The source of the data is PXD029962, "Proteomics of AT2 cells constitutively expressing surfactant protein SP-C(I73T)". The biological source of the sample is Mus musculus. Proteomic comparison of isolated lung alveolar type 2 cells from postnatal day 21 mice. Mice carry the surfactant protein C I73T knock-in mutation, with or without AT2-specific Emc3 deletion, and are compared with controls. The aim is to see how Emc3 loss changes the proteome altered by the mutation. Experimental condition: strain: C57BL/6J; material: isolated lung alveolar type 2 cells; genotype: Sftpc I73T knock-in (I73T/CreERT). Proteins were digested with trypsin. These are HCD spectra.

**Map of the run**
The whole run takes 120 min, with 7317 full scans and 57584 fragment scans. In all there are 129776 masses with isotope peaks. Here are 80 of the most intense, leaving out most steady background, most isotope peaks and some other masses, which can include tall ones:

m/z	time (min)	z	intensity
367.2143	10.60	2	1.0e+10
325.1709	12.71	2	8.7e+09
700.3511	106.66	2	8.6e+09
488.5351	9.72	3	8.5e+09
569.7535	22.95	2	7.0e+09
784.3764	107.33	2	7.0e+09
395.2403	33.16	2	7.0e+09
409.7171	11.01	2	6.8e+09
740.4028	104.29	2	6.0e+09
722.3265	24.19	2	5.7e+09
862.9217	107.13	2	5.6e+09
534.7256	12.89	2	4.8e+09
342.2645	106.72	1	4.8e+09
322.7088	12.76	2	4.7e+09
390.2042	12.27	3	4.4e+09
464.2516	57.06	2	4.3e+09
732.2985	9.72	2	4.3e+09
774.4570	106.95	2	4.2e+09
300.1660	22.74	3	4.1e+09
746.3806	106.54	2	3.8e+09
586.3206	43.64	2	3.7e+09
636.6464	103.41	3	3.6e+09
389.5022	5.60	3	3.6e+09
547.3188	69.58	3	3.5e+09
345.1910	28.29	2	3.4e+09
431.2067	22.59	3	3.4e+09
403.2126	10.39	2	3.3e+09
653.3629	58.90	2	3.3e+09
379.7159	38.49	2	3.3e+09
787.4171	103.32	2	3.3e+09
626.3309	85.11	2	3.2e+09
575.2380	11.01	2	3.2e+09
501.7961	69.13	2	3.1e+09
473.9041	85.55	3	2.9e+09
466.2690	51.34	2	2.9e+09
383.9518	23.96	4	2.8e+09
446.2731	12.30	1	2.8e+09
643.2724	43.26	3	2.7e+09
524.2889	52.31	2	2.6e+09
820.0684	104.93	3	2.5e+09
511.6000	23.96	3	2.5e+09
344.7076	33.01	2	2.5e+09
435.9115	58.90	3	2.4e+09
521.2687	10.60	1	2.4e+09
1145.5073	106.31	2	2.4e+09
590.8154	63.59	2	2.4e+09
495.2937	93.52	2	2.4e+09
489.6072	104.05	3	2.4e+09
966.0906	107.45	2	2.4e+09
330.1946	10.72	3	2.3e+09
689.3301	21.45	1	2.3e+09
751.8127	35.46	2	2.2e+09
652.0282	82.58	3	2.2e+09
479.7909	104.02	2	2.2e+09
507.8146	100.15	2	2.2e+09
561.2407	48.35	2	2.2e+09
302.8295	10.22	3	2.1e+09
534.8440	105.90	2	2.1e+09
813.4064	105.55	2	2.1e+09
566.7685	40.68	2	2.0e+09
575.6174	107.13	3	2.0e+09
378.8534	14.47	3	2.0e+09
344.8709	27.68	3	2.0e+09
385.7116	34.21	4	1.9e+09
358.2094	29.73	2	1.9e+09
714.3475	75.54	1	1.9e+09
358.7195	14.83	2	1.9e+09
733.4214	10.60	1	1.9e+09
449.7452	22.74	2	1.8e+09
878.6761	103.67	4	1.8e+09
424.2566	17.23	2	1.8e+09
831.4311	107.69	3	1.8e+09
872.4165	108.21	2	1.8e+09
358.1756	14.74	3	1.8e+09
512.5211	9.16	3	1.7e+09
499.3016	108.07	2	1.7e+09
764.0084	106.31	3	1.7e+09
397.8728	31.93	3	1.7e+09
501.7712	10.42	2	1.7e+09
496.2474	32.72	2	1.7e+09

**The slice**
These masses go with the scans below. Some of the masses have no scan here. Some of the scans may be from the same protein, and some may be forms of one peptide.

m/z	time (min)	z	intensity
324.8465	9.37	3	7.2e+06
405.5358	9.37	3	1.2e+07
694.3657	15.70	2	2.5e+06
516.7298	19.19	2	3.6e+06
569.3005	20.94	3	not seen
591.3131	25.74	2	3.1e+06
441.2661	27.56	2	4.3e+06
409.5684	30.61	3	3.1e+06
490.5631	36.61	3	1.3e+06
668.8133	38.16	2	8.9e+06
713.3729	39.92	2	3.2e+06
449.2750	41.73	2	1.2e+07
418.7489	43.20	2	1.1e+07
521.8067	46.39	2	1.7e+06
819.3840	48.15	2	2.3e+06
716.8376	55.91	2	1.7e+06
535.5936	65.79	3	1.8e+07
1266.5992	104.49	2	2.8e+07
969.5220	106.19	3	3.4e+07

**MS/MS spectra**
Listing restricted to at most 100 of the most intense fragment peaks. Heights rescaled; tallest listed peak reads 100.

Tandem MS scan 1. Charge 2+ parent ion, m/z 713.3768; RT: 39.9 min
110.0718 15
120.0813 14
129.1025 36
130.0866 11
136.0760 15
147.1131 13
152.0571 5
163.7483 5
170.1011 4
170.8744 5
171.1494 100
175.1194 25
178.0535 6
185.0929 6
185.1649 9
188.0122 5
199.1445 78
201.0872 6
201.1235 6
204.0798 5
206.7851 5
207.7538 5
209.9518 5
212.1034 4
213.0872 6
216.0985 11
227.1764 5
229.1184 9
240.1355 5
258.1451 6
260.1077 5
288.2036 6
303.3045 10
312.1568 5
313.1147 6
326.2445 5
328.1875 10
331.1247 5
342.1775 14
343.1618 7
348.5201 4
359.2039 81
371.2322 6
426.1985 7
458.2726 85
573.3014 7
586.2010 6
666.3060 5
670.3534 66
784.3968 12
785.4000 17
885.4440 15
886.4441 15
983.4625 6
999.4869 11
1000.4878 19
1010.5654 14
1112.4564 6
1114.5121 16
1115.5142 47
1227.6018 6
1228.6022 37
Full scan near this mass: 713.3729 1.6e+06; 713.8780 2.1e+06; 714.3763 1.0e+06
Hits:
1) VVIDNTNPDVPSR, probability 90%
Fragment ions:
m/z 171.1494: a2
m/z 175.1194: y1
m/z 185.0929: internal PS
m/z 199.1445: b2
m/z 201.1235: internal ID-CO
m/z 212.1034: internal NP
m/z 213.0872: internal PD
m/z 216.0985: internal NT
m/z 229.1184: internal ID
m/z 312.1568: internal PDV
m/z 313.1147: internal DNT-H2O
m/z 328.1875: internal VID
m/z 331.1247: internal DNT
m/z 342.1775: y3-NH3
m/z 343.1618: internal IDN
m/z 359.2039: y3
m/z 426.1985: internal NPDV
m/z 458.2726: y4
m/z 573.3014: y5
m/z 670.3534: y6
m/z 784.3968: y7
m/z 885.4440: y8
m/z 886.4441: y8 M+1
m/z 999.4869: y9
m/z 1114.5121: y10
m/z 1227.6018: y11

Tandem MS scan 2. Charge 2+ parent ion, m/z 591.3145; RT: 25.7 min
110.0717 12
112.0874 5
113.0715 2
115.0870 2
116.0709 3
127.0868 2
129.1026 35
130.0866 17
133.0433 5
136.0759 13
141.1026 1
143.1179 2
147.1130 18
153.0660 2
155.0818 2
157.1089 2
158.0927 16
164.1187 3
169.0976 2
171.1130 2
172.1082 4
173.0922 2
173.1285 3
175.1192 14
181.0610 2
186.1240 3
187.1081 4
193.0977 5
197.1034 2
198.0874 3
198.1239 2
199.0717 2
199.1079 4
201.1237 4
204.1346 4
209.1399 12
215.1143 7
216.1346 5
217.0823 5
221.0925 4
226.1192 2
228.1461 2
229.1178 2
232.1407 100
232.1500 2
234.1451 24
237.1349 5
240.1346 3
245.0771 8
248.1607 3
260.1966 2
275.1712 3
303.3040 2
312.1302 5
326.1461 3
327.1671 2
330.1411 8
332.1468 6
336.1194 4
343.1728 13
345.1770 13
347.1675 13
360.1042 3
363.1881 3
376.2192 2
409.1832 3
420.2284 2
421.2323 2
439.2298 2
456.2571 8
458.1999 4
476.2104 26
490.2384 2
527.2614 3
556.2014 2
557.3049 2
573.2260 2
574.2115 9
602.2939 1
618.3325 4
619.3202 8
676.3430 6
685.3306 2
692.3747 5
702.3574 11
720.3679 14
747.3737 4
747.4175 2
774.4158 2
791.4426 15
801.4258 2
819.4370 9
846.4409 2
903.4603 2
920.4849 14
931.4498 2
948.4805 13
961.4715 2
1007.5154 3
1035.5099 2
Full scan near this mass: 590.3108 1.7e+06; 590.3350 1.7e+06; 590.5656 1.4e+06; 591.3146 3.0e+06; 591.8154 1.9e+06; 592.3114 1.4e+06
Hits:
1) RADLYTVESK, probability 99%
Fragment ions:
m/z 112.0874: immonium R-NH3
m/z 129.1026: y1-H2O
m/z 130.0866: y1-NH3
m/z 136.0759: immonium Y
m/z 147.1130: y1
m/z 216.1346: y2-H2O
m/z 228.1461: b2
m/z 234.1451: y2
m/z 326.1461: b3-NH3
m/z 343.1728: b3
m/z 345.1770: y3-H2O
m/z 363.1881: y3
m/z 420.2284: y7++
m/z 439.2298: b4-NH3
m/z 456.2571: b4
m/z 602.2939: b5-NH3
m/z 619.3202: b5
m/z 692.3747: a6
m/z 702.3574: b6-H2O
m/z 720.3679: b6
m/z 791.4426: a7
m/z 801.4258: b7-H2O
m/z 819.4370: b7
m/z 920.4849: a8
m/z 931.4498: b8-NH3
m/z 948.4805: b8
m/z 1007.5154: a9
m/z 1035.5099: b9

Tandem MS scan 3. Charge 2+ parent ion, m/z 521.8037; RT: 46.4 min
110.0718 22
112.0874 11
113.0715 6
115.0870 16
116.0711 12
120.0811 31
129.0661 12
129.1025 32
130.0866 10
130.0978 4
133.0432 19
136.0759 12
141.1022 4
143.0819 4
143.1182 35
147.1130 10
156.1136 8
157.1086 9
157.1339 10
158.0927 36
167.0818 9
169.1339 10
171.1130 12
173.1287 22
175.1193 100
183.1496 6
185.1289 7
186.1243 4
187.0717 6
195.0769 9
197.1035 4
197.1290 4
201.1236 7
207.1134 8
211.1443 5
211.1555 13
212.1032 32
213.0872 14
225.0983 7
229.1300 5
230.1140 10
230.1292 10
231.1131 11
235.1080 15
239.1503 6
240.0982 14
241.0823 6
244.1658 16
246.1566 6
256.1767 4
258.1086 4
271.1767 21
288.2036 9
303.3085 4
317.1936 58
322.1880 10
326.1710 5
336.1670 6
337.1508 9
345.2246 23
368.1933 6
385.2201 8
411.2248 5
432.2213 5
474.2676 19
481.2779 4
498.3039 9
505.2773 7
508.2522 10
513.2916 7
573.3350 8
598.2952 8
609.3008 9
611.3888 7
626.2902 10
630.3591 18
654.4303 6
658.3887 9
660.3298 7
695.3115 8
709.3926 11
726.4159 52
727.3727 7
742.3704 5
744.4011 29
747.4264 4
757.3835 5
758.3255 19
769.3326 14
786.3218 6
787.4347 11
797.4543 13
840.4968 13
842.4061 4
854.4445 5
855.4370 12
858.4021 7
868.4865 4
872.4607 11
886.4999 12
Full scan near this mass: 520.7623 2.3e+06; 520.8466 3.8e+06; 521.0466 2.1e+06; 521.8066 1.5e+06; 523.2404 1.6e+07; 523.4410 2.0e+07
Hits:
1) RVELLDAAR, probability 99%
Fragment ions:
m/z 112.0874: immonium R-NH3
m/z 157.1086: y1-H2O
m/z 158.0927: y1-NH3
m/z 175.1193: y1
m/z 229.1300: y2-NH3
m/z 239.1503: b2-NH3
m/z 246.1566: y2
m/z 256.1767: b2
m/z 258.1086: internal DAA
m/z 317.1936: y3
m/z 368.1933: b3-NH3
m/z 385.2201: b3
m/z 432.2213: y4
m/z 481.2779: b4-NH3
m/z 498.3039: b4
m/z 513.2916: precursor-NH3++
m/z 611.3888: b5
m/z 658.3887: y6
m/z 709.3926: b6-NH3
m/z 726.4159: b6
m/z 787.4347: y7
m/z 797.4543: b7
m/z 840.4968: a8
m/z 868.4865: b8
m/z 886.4999: y8

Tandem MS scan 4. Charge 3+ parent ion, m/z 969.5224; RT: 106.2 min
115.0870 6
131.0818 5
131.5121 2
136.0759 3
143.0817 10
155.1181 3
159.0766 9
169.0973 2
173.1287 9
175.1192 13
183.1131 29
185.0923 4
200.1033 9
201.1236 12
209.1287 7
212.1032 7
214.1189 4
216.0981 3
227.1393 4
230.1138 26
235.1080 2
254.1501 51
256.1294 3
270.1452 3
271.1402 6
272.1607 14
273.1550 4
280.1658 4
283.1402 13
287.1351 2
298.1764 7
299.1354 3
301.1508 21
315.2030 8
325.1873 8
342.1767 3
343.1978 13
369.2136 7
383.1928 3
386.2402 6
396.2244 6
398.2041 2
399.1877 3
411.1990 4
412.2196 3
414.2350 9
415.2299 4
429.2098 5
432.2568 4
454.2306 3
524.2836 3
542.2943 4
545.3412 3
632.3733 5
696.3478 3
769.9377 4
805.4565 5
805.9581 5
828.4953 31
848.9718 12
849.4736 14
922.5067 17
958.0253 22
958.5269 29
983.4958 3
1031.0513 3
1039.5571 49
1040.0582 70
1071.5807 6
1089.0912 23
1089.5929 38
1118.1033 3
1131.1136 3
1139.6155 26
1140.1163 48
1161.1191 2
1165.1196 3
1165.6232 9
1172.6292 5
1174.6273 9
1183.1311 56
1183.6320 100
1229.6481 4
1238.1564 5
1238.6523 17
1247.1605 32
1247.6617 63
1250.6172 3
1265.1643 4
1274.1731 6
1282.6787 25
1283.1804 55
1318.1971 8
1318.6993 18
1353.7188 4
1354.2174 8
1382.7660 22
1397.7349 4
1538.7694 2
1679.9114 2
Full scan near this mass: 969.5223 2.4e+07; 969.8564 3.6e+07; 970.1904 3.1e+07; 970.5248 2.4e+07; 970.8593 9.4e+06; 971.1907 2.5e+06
Hits:
1) LSAAAQSTVYAFSARPLTGGEPVSLGSLR, probability 99%
Fragment ions:
m/z 115.0870: internal AA-CO
m/z 131.0818: internal SA-CO
m/z 136.0759: immonium Y
m/z 143.0817: internal AA
m/z 159.0766: internal SA
m/z 173.1287: a2
m/z 175.1192: y1
m/z 183.1131: b2-H2O
m/z 200.1033: internal AQ
m/z 201.1236: b2
m/z 212.1032: internal SAA-H2O
m/z 214.1189: internal AAA
m/z 216.0981: internal QS
m/z 230.1138: internal SAA
m/z 235.1080: internal YA
m/z 254.1501: b3-H2O
m/z 271.1402: internal AAQ
m/z 272.1607: b3
m/z 287.1351: internal AQS
m/z 301.1508: internal SAAA
m/z 315.2030: a4
m/z 325.1873: b4-H2O
m/z 342.1767: internal AAAQ
m/z 343.1978: b4
m/z 369.2136: internal PLTG
m/z 383.1928: internal GEPV
m/z 386.2402: a5
m/z 396.2244: b5-H2O
m/z 414.2350: b5
m/z 415.2299: y4-NH3
m/z 432.2568: y4
m/z 524.2836: b6-H2O
m/z 542.2943: b6
m/z 545.3412: y5
m/z 632.3733: y6
m/z 769.9377: y15++
m/z 805.4565: y16++
m/z 805.9581: y16++ M+1
m/z 828.4953: y8
m/z 848.9718: y17++
m/z 849.4736: y17++ M+1
m/z 922.5067: y18++
m/z 958.0253: y19++
m/z 958.5269: y19++ M+1
m/z 1031.0513: y20-NH3++
m/z 1039.5571: y20++
m/z 1040.0582: y20++ M+1
m/z 1071.5807: y11
m/z 1089.0912: y21++
m/z 1089.5929: y21++ M+1
m/z 1139.6155: y22++
m/z 1140.1163: y22++ M+1
m/z 1172.6292: y12
m/z 1174.6273: y23-NH3++
m/z 1183.1311: y23++
m/z 1183.6320: y23++ M+1
m/z 1238.1564: b25++
m/z 1238.6523: y24-NH3++
m/z 1247.1605: y24++
m/z 1247.6617: y24++ M+1
m/z 1274.1731: y25-NH3++
m/z 1282.6787: y25++
m/z 1283.1804: y25++ M+1
m/z 1318.1971: y26++
m/z 1318.6993: y26++ M+1
m/z 1353.7188: y27++
m/z 1354.2174: y27++ M+1
m/z 1382.7660: y14
m/z 1679.9114: y17-NH3

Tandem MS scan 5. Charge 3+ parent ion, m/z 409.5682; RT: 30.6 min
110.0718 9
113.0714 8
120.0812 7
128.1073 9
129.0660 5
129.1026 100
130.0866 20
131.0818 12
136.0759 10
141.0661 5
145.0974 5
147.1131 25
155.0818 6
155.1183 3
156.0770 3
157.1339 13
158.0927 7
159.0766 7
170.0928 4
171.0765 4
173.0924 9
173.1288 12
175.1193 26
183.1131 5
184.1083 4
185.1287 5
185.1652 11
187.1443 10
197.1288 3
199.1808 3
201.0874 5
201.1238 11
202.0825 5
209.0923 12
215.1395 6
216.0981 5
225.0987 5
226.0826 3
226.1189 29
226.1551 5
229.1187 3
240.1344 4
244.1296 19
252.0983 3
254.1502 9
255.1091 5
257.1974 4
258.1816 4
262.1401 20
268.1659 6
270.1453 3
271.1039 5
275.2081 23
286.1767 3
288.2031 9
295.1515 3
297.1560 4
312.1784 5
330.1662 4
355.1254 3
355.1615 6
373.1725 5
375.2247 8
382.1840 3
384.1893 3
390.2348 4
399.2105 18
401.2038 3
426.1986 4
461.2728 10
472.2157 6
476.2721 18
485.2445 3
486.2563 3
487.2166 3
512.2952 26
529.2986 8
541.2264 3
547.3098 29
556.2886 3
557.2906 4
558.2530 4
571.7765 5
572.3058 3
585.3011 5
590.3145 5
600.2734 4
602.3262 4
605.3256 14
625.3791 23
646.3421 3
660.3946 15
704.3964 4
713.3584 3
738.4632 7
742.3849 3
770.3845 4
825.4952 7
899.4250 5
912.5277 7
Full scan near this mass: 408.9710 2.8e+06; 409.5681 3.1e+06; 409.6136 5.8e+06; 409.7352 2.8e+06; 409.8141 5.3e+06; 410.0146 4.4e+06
Hits:
1) VTNSSIIISHR, probability 99%
Fragment ions:
m/z 110.0718: immonium H
m/z 158.0927: y1-NH3
m/z 173.1288: a2
m/z 175.1193: y1
m/z 183.1131: b2-H2O
m/z 201.1238: b2
m/z 295.1515: y2-NH3
m/z 297.1560: b3-H2O
m/z 312.1784: y2
m/z 382.1840: y3-NH3
m/z 384.1893: b4-H2O
m/z 399.2105: y3
m/z 512.2952: y4
m/z 625.3791: y5
m/z 738.4632: y6
m/z 825.4952: y7
m/z 912.5277: y8

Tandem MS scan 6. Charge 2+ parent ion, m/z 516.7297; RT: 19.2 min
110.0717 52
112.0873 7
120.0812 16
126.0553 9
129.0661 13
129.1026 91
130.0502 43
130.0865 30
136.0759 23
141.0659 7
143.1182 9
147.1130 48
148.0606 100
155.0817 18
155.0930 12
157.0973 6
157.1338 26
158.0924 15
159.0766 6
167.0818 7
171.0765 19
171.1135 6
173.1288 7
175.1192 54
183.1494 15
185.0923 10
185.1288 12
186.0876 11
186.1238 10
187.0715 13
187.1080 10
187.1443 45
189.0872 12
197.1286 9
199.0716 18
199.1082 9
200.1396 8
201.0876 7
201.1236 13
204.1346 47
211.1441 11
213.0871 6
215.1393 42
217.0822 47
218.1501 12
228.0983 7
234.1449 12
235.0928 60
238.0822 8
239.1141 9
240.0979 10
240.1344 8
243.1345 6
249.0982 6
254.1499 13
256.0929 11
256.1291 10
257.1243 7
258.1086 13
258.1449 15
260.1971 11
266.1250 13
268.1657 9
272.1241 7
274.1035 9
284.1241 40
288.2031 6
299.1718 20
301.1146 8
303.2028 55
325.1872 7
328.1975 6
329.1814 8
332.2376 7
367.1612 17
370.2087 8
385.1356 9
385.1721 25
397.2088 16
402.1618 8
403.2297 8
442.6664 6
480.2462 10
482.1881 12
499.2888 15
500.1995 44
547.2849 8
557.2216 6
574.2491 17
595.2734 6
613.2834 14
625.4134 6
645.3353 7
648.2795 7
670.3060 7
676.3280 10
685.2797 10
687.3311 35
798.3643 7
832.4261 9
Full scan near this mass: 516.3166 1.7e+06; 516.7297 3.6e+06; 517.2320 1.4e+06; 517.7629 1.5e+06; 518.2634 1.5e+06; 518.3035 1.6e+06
Hits:
1) LPGETDGQSE, probability 99%
Fragment ions:
m/z 130.0502: y1-H2O
m/z 148.0606: y1
m/z 183.1494: a2
m/z 211.1441: b2
m/z 217.0822: y2-H2O
m/z 235.0928: y2
m/z 256.0929: internal TDG-H2O
m/z 268.1657: b3
m/z 274.1035: internal TDG
m/z 284.1241: internal PGE
m/z 301.1146: internal DGQ
m/z 385.1721: internal PGET
m/z 397.2088: b4
m/z 402.1618: y4-H2O
m/z 480.2462: b5-H2O
m/z 500.1995: internal PGETD
m/z 557.2216: internal PGETDG
m/z 595.2734: b6-H2O
m/z 613.2834: b6
m/z 670.3060: b7
m/z 798.3643: b8

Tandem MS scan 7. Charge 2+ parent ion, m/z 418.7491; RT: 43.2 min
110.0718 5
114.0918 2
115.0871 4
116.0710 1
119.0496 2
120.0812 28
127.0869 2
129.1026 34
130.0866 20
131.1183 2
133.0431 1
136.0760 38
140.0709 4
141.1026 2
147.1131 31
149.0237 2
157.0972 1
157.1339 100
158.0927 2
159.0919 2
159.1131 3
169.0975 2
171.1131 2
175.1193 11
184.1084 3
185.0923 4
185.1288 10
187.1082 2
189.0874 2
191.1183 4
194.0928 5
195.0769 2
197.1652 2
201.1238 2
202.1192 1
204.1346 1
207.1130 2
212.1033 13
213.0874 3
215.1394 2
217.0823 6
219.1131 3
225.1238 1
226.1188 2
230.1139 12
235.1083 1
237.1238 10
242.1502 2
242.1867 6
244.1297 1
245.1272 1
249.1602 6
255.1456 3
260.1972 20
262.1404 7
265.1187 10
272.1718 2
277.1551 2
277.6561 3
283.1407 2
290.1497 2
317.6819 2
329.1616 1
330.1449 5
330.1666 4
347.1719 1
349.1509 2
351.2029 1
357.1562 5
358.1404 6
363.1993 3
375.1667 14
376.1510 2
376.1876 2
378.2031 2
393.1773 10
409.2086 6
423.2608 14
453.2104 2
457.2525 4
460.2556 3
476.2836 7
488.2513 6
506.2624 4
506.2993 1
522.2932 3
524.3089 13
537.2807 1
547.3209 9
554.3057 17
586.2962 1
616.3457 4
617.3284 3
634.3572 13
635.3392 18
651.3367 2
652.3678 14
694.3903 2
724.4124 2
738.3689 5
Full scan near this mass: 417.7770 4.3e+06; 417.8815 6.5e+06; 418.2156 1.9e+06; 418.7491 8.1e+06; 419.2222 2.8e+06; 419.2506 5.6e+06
Hits:
1) AIQTYLK, probability 98%
Fragment ions:
m/z 129.1026: y1-H2O
m/z 130.0866: y1-NH3
m/z 136.0760: immonium Y
m/z 147.1131: y1
m/z 157.1339: a2
m/z 185.1288: b2
m/z 202.1192: internal QT-CO
m/z 212.1033: internal QT-H2O
m/z 230.1139: internal QT
m/z 237.1238: internal TY-CO
m/z 242.1502: internal IQ
m/z 242.1867: y2-H2O
m/z 249.1602: internal YL-CO
m/z 260.1972: y2
m/z 265.1187: internal TY
m/z 277.1551: internal YL
m/z 317.6819: y5-H2O++
m/z 375.1667: internal QTY-H2O
m/z 378.2031: internal TYL
m/z 393.1773: internal QTY
m/z 423.2608: y3
m/z 506.2624: internal IQTY
m/z 506.2993: y4-H2O
m/z 524.3089: y4
m/z 634.3572: y5-H2O
m/z 635.3392: y5-NH3
m/z 652.3678: y5

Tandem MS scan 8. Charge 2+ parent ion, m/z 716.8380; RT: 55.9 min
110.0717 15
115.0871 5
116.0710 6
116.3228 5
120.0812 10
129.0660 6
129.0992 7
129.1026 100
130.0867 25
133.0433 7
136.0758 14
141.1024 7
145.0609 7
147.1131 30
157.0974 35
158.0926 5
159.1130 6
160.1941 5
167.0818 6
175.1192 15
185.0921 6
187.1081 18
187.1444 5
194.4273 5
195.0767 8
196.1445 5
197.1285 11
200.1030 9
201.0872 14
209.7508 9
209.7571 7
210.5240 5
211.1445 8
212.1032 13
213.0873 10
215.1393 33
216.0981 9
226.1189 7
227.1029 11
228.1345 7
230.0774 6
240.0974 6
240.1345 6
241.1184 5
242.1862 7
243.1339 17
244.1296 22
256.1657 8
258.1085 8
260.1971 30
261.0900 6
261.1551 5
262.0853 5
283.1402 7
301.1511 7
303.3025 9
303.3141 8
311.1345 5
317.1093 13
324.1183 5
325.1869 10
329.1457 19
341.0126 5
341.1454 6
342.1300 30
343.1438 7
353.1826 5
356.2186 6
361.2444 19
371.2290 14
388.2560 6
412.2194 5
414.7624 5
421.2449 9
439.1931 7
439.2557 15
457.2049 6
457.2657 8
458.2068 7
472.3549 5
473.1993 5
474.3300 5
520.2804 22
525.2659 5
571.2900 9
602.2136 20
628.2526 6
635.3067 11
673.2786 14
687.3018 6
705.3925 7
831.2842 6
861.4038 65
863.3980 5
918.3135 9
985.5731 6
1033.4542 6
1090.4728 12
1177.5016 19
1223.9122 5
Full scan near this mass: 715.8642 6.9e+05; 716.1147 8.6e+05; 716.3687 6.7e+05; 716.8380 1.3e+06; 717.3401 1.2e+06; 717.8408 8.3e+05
Hits:
1) VGVSGGDPEDMEIK, probability 99%
Fragment ions:
m/z 129.1026: a2
m/z 130.0867: y1-NH3
m/z 147.1131: y1
m/z 157.0974: b2
m/z 226.1189: internal GVS-H2O
m/z 230.0774: internal GGD
m/z 242.1862: y2-H2O
m/z 244.1296: internal GVS
m/z 256.1657: b3
m/z 260.1971: y2
m/z 301.1511: internal GVSG
m/z 317.1093: internal SGGD
m/z 324.1183: internal DPE-H2O
m/z 325.1869: b4-H2O
m/z 342.1300: internal DPE
m/z 371.2290: y3-H2O
m/z 520.2804: y4
m/z 602.2136: internal PEDME
m/z 635.3067: y5
m/z 861.4038: y7
m/z 1033.4542: y9
m/z 1090.4728: y10
m/z 1177.5016: y11

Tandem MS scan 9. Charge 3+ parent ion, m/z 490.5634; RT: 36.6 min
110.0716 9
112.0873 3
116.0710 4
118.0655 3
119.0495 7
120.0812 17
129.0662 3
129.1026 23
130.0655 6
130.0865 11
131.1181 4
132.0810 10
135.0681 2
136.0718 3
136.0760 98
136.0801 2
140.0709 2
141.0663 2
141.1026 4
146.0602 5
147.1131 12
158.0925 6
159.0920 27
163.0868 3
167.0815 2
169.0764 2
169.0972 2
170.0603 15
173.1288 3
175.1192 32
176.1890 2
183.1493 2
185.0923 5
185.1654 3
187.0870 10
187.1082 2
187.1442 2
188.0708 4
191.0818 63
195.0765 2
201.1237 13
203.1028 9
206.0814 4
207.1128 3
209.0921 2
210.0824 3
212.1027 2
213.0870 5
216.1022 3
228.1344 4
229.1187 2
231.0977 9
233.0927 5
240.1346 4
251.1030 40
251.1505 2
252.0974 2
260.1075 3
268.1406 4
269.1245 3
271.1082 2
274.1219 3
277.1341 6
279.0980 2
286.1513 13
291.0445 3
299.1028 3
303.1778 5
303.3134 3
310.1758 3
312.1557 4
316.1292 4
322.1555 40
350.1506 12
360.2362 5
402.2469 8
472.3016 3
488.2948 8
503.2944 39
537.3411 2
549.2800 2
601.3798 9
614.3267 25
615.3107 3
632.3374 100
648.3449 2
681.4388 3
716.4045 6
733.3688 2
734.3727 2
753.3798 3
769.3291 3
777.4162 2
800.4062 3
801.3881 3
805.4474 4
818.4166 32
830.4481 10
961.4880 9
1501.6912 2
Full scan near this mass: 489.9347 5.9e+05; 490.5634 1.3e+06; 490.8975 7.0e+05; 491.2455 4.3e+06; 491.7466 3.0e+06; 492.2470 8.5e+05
Hits:
1) DYTEMNDLQK[Carbamidomethyl]R, probability 75%
Fragment ions:
m/z 112.0873: immonium R-NH3
m/z 136.0760: immonium Y
m/z 158.0925: y1-NH3
m/z 175.1192: y1
m/z 251.1030: a2
m/z 279.0980: b2
m/z 360.2362: y2
m/z 488.2948: y3
m/z 601.3798: y4
m/z 716.4045: y5
m/z 830.4481: y6
m/z 961.4880: y7

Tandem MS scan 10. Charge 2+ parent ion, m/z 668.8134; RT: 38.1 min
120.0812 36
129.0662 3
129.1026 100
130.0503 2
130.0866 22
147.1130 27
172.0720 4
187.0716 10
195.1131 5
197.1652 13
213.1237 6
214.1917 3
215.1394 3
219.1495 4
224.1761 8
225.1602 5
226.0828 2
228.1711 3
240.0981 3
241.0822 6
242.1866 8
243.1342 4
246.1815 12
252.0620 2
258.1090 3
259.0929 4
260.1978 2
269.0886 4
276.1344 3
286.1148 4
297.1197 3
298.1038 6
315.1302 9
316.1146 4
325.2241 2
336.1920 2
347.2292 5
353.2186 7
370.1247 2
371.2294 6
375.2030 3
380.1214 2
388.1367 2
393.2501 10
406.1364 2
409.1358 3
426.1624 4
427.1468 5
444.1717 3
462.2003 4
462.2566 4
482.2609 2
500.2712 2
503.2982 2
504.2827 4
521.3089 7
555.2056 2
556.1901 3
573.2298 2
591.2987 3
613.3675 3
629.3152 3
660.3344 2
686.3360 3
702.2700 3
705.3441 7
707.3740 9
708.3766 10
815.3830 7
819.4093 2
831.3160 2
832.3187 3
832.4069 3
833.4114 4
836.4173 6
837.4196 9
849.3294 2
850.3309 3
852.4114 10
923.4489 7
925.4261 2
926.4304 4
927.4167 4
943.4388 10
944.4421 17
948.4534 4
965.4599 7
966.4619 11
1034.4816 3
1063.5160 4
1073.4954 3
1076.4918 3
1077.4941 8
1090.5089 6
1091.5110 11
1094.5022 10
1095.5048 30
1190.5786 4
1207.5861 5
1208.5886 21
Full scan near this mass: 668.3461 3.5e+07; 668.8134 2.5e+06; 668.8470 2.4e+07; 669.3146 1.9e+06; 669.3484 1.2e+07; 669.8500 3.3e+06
Hits:
1) NGNQAFNEDSLK, probability 99%
Fragment ions:
m/z 120.0812: immonium F
m/z 129.1026: y1-H2O
m/z 130.0866: y1-NH3
m/z 147.1130: y1
m/z 172.0720: b2
m/z 242.1866: y2-H2O
m/z 260.1978: y2
m/z 269.0886: b3-NH3
m/z 286.1148: b3
m/z 347.2292: y3
m/z 462.2566: y4
m/z 591.2987: y5
m/z 705.3441: y6
m/z 852.4114: y7
m/z 923.4489: y8
m/z 1034.4816: y9-NH3

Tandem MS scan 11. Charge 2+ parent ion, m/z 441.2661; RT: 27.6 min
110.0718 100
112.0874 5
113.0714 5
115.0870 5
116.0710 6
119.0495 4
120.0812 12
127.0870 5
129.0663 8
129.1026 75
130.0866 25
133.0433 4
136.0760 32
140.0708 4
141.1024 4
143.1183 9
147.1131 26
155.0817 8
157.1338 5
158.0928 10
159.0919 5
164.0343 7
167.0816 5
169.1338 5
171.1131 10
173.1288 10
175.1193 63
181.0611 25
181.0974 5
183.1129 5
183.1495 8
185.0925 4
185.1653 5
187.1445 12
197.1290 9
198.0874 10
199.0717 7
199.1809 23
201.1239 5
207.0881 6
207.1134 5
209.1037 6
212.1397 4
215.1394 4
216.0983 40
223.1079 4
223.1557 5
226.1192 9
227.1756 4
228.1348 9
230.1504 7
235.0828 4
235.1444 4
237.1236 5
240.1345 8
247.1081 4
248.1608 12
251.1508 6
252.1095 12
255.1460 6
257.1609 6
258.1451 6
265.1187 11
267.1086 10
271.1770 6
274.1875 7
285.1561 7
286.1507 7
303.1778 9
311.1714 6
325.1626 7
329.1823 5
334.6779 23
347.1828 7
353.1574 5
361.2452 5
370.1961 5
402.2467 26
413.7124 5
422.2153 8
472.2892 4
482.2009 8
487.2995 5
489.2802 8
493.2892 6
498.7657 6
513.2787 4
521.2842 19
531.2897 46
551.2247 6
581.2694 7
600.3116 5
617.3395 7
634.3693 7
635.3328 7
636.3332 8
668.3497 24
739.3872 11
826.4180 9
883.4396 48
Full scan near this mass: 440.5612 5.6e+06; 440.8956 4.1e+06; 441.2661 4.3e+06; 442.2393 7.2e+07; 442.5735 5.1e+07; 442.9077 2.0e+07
Hits:
1) HNLGVLTK, probability 99%
Fragment ions:
m/z 110.0718: immonium H
m/z 129.1026: y1-H2O
m/z 130.0866: y1-NH3
m/z 147.1131: y1
m/z 230.1504: y2-H2O
m/z 235.0828: b2-NH3
m/z 248.1608: y2
m/z 252.1095: b2
m/z 285.1561: internal NLG
m/z 347.1828: b3-H2O
m/z 361.2452: y3
m/z 422.2153: b4
m/z 493.2892: a5
m/z 521.2842: b5
m/z 617.3395: b6-NH3
m/z 634.3693: b6

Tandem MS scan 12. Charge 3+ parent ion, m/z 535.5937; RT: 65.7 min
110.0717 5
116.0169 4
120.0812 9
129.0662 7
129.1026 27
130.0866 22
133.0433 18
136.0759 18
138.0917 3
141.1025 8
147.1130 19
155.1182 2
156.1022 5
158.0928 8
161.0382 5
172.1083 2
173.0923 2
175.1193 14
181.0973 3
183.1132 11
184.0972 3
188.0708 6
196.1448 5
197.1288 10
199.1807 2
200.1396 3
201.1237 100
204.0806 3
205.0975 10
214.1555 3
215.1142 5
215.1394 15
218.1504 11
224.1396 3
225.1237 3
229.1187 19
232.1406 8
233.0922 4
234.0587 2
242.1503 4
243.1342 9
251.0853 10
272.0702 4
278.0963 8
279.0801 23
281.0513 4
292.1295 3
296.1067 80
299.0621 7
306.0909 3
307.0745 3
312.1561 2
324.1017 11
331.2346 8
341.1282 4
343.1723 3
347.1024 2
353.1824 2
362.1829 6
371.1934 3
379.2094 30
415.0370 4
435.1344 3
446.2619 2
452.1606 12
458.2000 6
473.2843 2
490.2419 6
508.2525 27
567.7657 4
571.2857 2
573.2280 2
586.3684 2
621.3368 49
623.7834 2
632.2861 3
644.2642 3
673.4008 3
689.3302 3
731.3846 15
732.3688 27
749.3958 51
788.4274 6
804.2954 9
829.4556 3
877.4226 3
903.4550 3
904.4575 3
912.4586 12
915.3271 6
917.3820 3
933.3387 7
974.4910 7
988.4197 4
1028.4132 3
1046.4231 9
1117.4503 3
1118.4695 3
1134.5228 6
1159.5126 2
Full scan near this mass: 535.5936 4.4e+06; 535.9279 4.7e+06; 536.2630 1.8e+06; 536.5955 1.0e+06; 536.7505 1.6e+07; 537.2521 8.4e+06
Hits:
1) DLDLNMAEIWEQK, probability 45%
Fragment ions:
m/z 129.1026: y1-H2O
m/z 130.0866: y1-NH3
m/z 138.0917: y2++
m/z 147.1130: y1
m/z 201.1237: a2
m/z 229.1187: b2
m/z 903.4550: y7
m/z 904.4575: y7 M+1

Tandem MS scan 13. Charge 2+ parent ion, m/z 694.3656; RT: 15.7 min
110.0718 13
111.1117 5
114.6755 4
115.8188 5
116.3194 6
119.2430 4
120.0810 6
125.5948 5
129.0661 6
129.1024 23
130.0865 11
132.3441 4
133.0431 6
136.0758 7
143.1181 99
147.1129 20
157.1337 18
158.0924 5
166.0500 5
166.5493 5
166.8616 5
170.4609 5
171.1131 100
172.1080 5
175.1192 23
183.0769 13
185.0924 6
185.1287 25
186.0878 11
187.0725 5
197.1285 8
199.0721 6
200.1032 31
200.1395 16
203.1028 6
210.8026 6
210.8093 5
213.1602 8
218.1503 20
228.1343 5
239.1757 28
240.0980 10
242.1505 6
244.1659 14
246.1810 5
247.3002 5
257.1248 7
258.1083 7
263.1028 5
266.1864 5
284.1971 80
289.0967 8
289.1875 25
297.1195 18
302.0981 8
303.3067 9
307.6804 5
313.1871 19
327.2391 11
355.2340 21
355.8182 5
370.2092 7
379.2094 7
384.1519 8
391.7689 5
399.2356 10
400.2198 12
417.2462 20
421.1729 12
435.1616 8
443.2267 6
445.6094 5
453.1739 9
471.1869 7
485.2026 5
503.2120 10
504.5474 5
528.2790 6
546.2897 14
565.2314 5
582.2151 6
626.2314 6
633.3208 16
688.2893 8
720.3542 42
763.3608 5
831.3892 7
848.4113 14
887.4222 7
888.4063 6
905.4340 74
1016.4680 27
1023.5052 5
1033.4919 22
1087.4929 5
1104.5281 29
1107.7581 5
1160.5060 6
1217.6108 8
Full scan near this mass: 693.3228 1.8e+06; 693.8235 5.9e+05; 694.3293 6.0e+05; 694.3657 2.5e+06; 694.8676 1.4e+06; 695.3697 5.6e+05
Hits:
1) AVLAQGQSSEQAAK, probability 99%
Fragment ions:
m/z 129.1024: y1-H2O
m/z 130.0865: y1-NH3
m/z 143.1181: a2
m/z 147.1129: y1
m/z 157.1337: internal LA-CO
m/z 158.0924: internal QG-CO
m/z 171.1131: b2
m/z 172.1080: internal AQ-CO
m/z 185.1287: internal LA
m/z 186.0878: internal QG
m/z 200.1032: internal AQ
m/z 200.1395: y2-H2O
m/z 213.1602: internal VL
m/z 218.1503: y2
m/z 240.0980: internal EQ-H2O
m/z 257.1248: internal AQG
m/z 258.1083: internal EQ
m/z 266.1864: b3-H2O
m/z 284.1971: b3
m/z 289.1875: y3
m/z 313.1871: internal LAQ
m/z 327.2391: a4
m/z 355.2340: b4
m/z 370.2092: internal LAQG
m/z 399.2356: y4-H2O
m/z 400.2198: y4-NH3
m/z 417.2462: y4
m/z 528.2790: y5-H2O
m/z 546.2897: y5
m/z 633.3208: y6
m/z 720.3542: y7
m/z 831.3892: y8-NH3
m/z 848.4113: y8
m/z 887.4222: y9-H2O
m/z 888.4063: y9-NH3
m/z 905.4340: y9
m/z 1016.4680: y10-NH3
m/z 1033.4919: y10
m/z 1087.4929: y11-NH3
m/z 1104.5281: y11
m/z 1217.6108: y12

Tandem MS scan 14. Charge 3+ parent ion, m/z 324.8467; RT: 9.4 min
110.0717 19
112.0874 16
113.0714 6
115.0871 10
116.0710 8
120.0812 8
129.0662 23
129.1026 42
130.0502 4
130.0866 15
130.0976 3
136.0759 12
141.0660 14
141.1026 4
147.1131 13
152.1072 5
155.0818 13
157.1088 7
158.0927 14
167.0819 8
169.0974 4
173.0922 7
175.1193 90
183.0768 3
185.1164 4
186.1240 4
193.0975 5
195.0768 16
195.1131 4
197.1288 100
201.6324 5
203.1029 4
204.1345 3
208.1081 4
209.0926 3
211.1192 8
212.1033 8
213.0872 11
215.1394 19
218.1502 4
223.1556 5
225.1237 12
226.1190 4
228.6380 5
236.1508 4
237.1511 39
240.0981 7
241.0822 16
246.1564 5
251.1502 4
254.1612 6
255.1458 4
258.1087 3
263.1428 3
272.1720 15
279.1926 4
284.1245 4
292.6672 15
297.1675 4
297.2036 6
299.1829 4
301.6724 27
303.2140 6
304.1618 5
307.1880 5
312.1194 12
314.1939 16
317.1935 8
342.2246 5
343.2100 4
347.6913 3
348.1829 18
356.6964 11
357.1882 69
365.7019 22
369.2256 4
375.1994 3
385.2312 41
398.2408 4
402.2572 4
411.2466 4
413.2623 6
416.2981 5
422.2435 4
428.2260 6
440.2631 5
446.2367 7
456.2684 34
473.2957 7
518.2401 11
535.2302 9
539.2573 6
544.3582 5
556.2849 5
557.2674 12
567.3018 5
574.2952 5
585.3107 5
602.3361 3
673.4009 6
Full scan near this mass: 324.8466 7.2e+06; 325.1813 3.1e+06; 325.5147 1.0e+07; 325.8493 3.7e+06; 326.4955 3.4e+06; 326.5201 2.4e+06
Hits:
1) ELQEAARR, probability 99%
Fragment ions:
m/z 112.0874: immonium R-NH3
m/z 157.1088: y1-H2O
m/z 158.0927: y1-NH3
m/z 175.1193: y1
m/z 201.6324: y3++
m/z 215.1394: a2
m/z 225.1237: b2-H2O
m/z 228.6380: y4-NH3++
m/z 237.1511: y4++
m/z 292.6672: y5-H2O++
m/z 299.1829: internal AAR
m/z 301.6724: y5++
m/z 314.1939: y2-NH3
m/z 356.6964: y6-H2O++
m/z 357.1882: y6-NH3++
m/z 365.7019: y6++
m/z 385.2312: y3-NH3
m/z 402.2572: y3
m/z 422.2435: y7++
m/z 428.2260: internal EAAR
m/z 456.2684: y4-NH3
m/z 473.2957: y4
m/z 585.3107: y5-NH3
m/z 602.3361: y5

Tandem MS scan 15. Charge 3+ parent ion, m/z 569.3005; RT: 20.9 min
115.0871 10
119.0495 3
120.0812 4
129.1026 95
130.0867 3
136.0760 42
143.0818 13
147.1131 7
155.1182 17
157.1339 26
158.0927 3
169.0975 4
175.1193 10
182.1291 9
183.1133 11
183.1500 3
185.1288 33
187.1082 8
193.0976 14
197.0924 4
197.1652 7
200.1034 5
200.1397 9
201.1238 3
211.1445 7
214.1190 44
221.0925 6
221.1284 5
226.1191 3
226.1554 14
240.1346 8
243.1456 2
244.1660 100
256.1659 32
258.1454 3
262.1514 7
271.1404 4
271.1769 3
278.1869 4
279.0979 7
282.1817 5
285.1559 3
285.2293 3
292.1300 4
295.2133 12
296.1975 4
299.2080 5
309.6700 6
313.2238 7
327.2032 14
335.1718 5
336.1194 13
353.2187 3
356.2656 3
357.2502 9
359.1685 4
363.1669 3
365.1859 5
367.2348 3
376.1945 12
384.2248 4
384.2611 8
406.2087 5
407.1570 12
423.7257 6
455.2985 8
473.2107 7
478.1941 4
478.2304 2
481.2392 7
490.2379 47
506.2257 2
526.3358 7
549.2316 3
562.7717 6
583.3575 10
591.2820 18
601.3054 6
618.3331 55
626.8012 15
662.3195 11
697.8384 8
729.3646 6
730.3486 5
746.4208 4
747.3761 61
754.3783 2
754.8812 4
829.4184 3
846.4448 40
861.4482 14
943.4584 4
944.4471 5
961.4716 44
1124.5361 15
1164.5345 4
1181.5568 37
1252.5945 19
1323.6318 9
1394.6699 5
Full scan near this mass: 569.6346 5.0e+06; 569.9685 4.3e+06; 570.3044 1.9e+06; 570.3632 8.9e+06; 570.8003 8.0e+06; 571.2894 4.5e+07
Hits: unidentified

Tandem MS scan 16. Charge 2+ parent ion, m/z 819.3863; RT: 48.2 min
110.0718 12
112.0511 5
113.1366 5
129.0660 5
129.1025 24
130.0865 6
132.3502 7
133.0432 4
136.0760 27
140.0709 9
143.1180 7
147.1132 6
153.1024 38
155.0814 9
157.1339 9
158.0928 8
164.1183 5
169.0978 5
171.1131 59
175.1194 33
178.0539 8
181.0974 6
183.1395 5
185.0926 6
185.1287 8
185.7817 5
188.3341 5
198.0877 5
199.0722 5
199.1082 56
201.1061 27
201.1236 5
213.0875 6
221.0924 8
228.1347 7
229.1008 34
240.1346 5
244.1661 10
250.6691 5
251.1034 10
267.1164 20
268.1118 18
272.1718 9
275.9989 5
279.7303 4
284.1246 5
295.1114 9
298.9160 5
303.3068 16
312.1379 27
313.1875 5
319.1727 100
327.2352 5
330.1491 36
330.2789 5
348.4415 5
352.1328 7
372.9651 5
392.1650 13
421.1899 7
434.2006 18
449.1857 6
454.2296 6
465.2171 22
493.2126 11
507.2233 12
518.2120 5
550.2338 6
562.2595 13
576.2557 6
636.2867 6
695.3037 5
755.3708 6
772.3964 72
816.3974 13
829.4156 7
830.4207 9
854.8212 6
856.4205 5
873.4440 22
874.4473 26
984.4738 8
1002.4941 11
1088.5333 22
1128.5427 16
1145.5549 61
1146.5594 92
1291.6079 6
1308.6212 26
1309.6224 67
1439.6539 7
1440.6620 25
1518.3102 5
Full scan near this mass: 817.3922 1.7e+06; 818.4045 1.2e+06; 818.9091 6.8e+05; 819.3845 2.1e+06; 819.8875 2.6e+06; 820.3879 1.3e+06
Hits:
1) TPMYGSQTPLQDGSR, probability 99%
Fragment ions:
m/z 136.0760: immonium Y
m/z 158.0928: y1-NH3
m/z 171.1131: a2
m/z 175.1194: y1
m/z 181.0974: b2-H2O
m/z 199.1082: b2
m/z 201.1061: internal PM-CO
m/z 221.0924: internal YG
m/z 229.1008: internal PM
m/z 267.1164: internal MY-CO
m/z 295.1114: internal MY
m/z 312.1379: b3-H2O
m/z 319.1727: y3
m/z 330.1491: b3
m/z 352.1328: internal MYG
m/z 392.1650: internal PMY
m/z 434.2006: y4
m/z 449.1857: internal PMYG
m/z 454.2296: internal PLQD
m/z 465.2171: a4
m/z 493.2126: b4
m/z 550.2338: b5
m/z 562.2595: y5
m/z 755.3708: y7-NH3
m/z 772.3964: y7
m/z 856.4205: y8-NH3
m/z 873.4440: y8
m/z 984.4738: y9-NH3
m/z 1088.5333: y10
m/z 1145.5549: y11
m/z 1308.6212: y12
m/z 1439.6539: y13

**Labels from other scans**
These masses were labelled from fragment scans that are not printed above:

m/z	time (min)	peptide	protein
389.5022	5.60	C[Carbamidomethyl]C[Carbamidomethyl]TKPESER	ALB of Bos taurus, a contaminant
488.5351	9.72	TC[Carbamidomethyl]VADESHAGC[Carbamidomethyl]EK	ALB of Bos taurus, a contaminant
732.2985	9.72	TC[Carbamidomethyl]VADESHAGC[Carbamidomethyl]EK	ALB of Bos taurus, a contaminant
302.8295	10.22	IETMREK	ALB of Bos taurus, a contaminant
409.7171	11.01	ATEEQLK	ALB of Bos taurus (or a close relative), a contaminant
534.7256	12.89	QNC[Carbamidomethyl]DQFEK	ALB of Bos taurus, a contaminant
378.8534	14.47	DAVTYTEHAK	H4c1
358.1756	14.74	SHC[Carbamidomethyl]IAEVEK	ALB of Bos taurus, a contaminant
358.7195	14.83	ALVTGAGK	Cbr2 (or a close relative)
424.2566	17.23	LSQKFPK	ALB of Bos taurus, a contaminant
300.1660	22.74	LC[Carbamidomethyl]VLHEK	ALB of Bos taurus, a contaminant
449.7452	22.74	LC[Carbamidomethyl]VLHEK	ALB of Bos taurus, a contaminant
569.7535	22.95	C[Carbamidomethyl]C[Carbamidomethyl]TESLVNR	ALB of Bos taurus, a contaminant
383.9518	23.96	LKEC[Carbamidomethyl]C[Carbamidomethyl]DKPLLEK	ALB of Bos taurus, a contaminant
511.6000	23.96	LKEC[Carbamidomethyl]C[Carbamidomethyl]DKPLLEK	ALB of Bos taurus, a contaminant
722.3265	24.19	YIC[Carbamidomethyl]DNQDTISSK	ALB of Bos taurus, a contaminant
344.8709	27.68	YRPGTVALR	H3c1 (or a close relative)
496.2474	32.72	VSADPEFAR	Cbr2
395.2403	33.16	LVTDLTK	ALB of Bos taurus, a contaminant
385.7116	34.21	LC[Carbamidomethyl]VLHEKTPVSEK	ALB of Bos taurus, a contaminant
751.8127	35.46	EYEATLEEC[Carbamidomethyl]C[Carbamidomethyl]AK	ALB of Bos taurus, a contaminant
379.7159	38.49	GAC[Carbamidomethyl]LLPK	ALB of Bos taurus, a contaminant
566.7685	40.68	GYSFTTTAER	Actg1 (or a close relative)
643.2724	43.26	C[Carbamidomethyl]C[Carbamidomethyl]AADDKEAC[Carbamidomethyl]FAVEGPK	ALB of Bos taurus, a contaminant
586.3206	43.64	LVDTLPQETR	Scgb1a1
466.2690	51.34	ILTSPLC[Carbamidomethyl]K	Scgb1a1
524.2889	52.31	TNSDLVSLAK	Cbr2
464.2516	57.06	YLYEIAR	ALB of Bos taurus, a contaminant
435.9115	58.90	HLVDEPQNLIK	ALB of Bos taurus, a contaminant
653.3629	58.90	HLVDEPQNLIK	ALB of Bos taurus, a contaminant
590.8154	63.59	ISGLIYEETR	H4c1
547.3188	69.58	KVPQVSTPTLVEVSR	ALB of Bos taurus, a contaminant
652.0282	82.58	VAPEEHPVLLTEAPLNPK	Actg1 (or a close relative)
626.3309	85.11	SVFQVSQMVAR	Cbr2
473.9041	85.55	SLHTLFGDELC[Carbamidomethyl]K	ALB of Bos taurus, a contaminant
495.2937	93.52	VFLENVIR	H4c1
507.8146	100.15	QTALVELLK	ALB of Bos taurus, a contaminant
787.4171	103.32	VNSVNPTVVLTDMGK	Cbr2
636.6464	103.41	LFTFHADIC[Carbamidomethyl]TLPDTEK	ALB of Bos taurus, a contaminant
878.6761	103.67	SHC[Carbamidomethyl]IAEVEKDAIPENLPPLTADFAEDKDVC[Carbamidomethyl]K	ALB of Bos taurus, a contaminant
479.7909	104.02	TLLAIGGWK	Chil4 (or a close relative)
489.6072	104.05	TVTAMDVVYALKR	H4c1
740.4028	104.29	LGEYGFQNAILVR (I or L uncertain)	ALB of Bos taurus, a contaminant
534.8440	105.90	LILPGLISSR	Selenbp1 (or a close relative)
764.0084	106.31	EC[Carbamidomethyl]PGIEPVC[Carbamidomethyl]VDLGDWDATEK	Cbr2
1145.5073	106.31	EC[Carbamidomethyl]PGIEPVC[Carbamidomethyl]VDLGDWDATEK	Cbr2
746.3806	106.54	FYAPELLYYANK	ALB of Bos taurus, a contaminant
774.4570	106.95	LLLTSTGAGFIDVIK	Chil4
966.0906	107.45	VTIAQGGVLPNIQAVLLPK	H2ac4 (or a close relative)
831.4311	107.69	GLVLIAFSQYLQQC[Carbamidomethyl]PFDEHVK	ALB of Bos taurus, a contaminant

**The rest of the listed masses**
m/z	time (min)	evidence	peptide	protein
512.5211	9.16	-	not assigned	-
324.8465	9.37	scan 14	ELQEAARR	Dbnl
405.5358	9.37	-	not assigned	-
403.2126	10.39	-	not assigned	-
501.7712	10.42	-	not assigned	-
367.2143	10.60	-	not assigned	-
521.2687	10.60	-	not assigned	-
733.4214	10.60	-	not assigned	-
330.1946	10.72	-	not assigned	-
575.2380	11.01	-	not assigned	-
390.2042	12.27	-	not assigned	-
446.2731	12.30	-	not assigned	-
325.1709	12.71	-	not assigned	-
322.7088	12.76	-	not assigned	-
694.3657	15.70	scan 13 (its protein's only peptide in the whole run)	AVLAQGQSSEQAAK	Hdac6 (rests on one peptide)
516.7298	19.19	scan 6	LPGETDGQSE	Lyplal1
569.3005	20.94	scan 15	not assigned	-
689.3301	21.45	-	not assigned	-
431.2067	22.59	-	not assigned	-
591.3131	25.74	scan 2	RADLYTVESK	Nit2
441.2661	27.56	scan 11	HNLGVLTK	H2-Aa
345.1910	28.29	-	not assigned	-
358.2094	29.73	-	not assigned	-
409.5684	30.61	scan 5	VTNSSIIISHR	Fbxo6
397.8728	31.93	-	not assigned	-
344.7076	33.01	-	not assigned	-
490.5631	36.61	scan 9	DYTEMNDLQK[Carbamidomethyl]R (uncertain)	Gpx1, if the peptide is right
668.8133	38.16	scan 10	NGNQAFNEDSLK	Lamtor2
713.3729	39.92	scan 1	VVIDNTNPDVPSR	Pnkp
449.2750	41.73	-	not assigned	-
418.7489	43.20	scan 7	AIQTYLK	Parp3
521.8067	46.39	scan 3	RVELLDAAR	Renbp
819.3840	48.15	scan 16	TPMYGSQTPLQDGSR	Supt5h
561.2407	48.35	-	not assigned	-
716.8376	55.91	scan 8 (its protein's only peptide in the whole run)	VGVSGGDPEDMEIK	Man1a2 (rests on one peptide)
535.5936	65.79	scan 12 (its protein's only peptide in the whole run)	DLDLNMAEIWEQK (only a guess)	Vps54, if the peptide is right (rests on one peptide)
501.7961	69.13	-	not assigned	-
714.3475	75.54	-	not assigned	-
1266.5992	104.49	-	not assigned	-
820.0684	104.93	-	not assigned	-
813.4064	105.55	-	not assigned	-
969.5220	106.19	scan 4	LSAAAQSTVYAFSARPLTGGEPVSLGSLR	Gpx1
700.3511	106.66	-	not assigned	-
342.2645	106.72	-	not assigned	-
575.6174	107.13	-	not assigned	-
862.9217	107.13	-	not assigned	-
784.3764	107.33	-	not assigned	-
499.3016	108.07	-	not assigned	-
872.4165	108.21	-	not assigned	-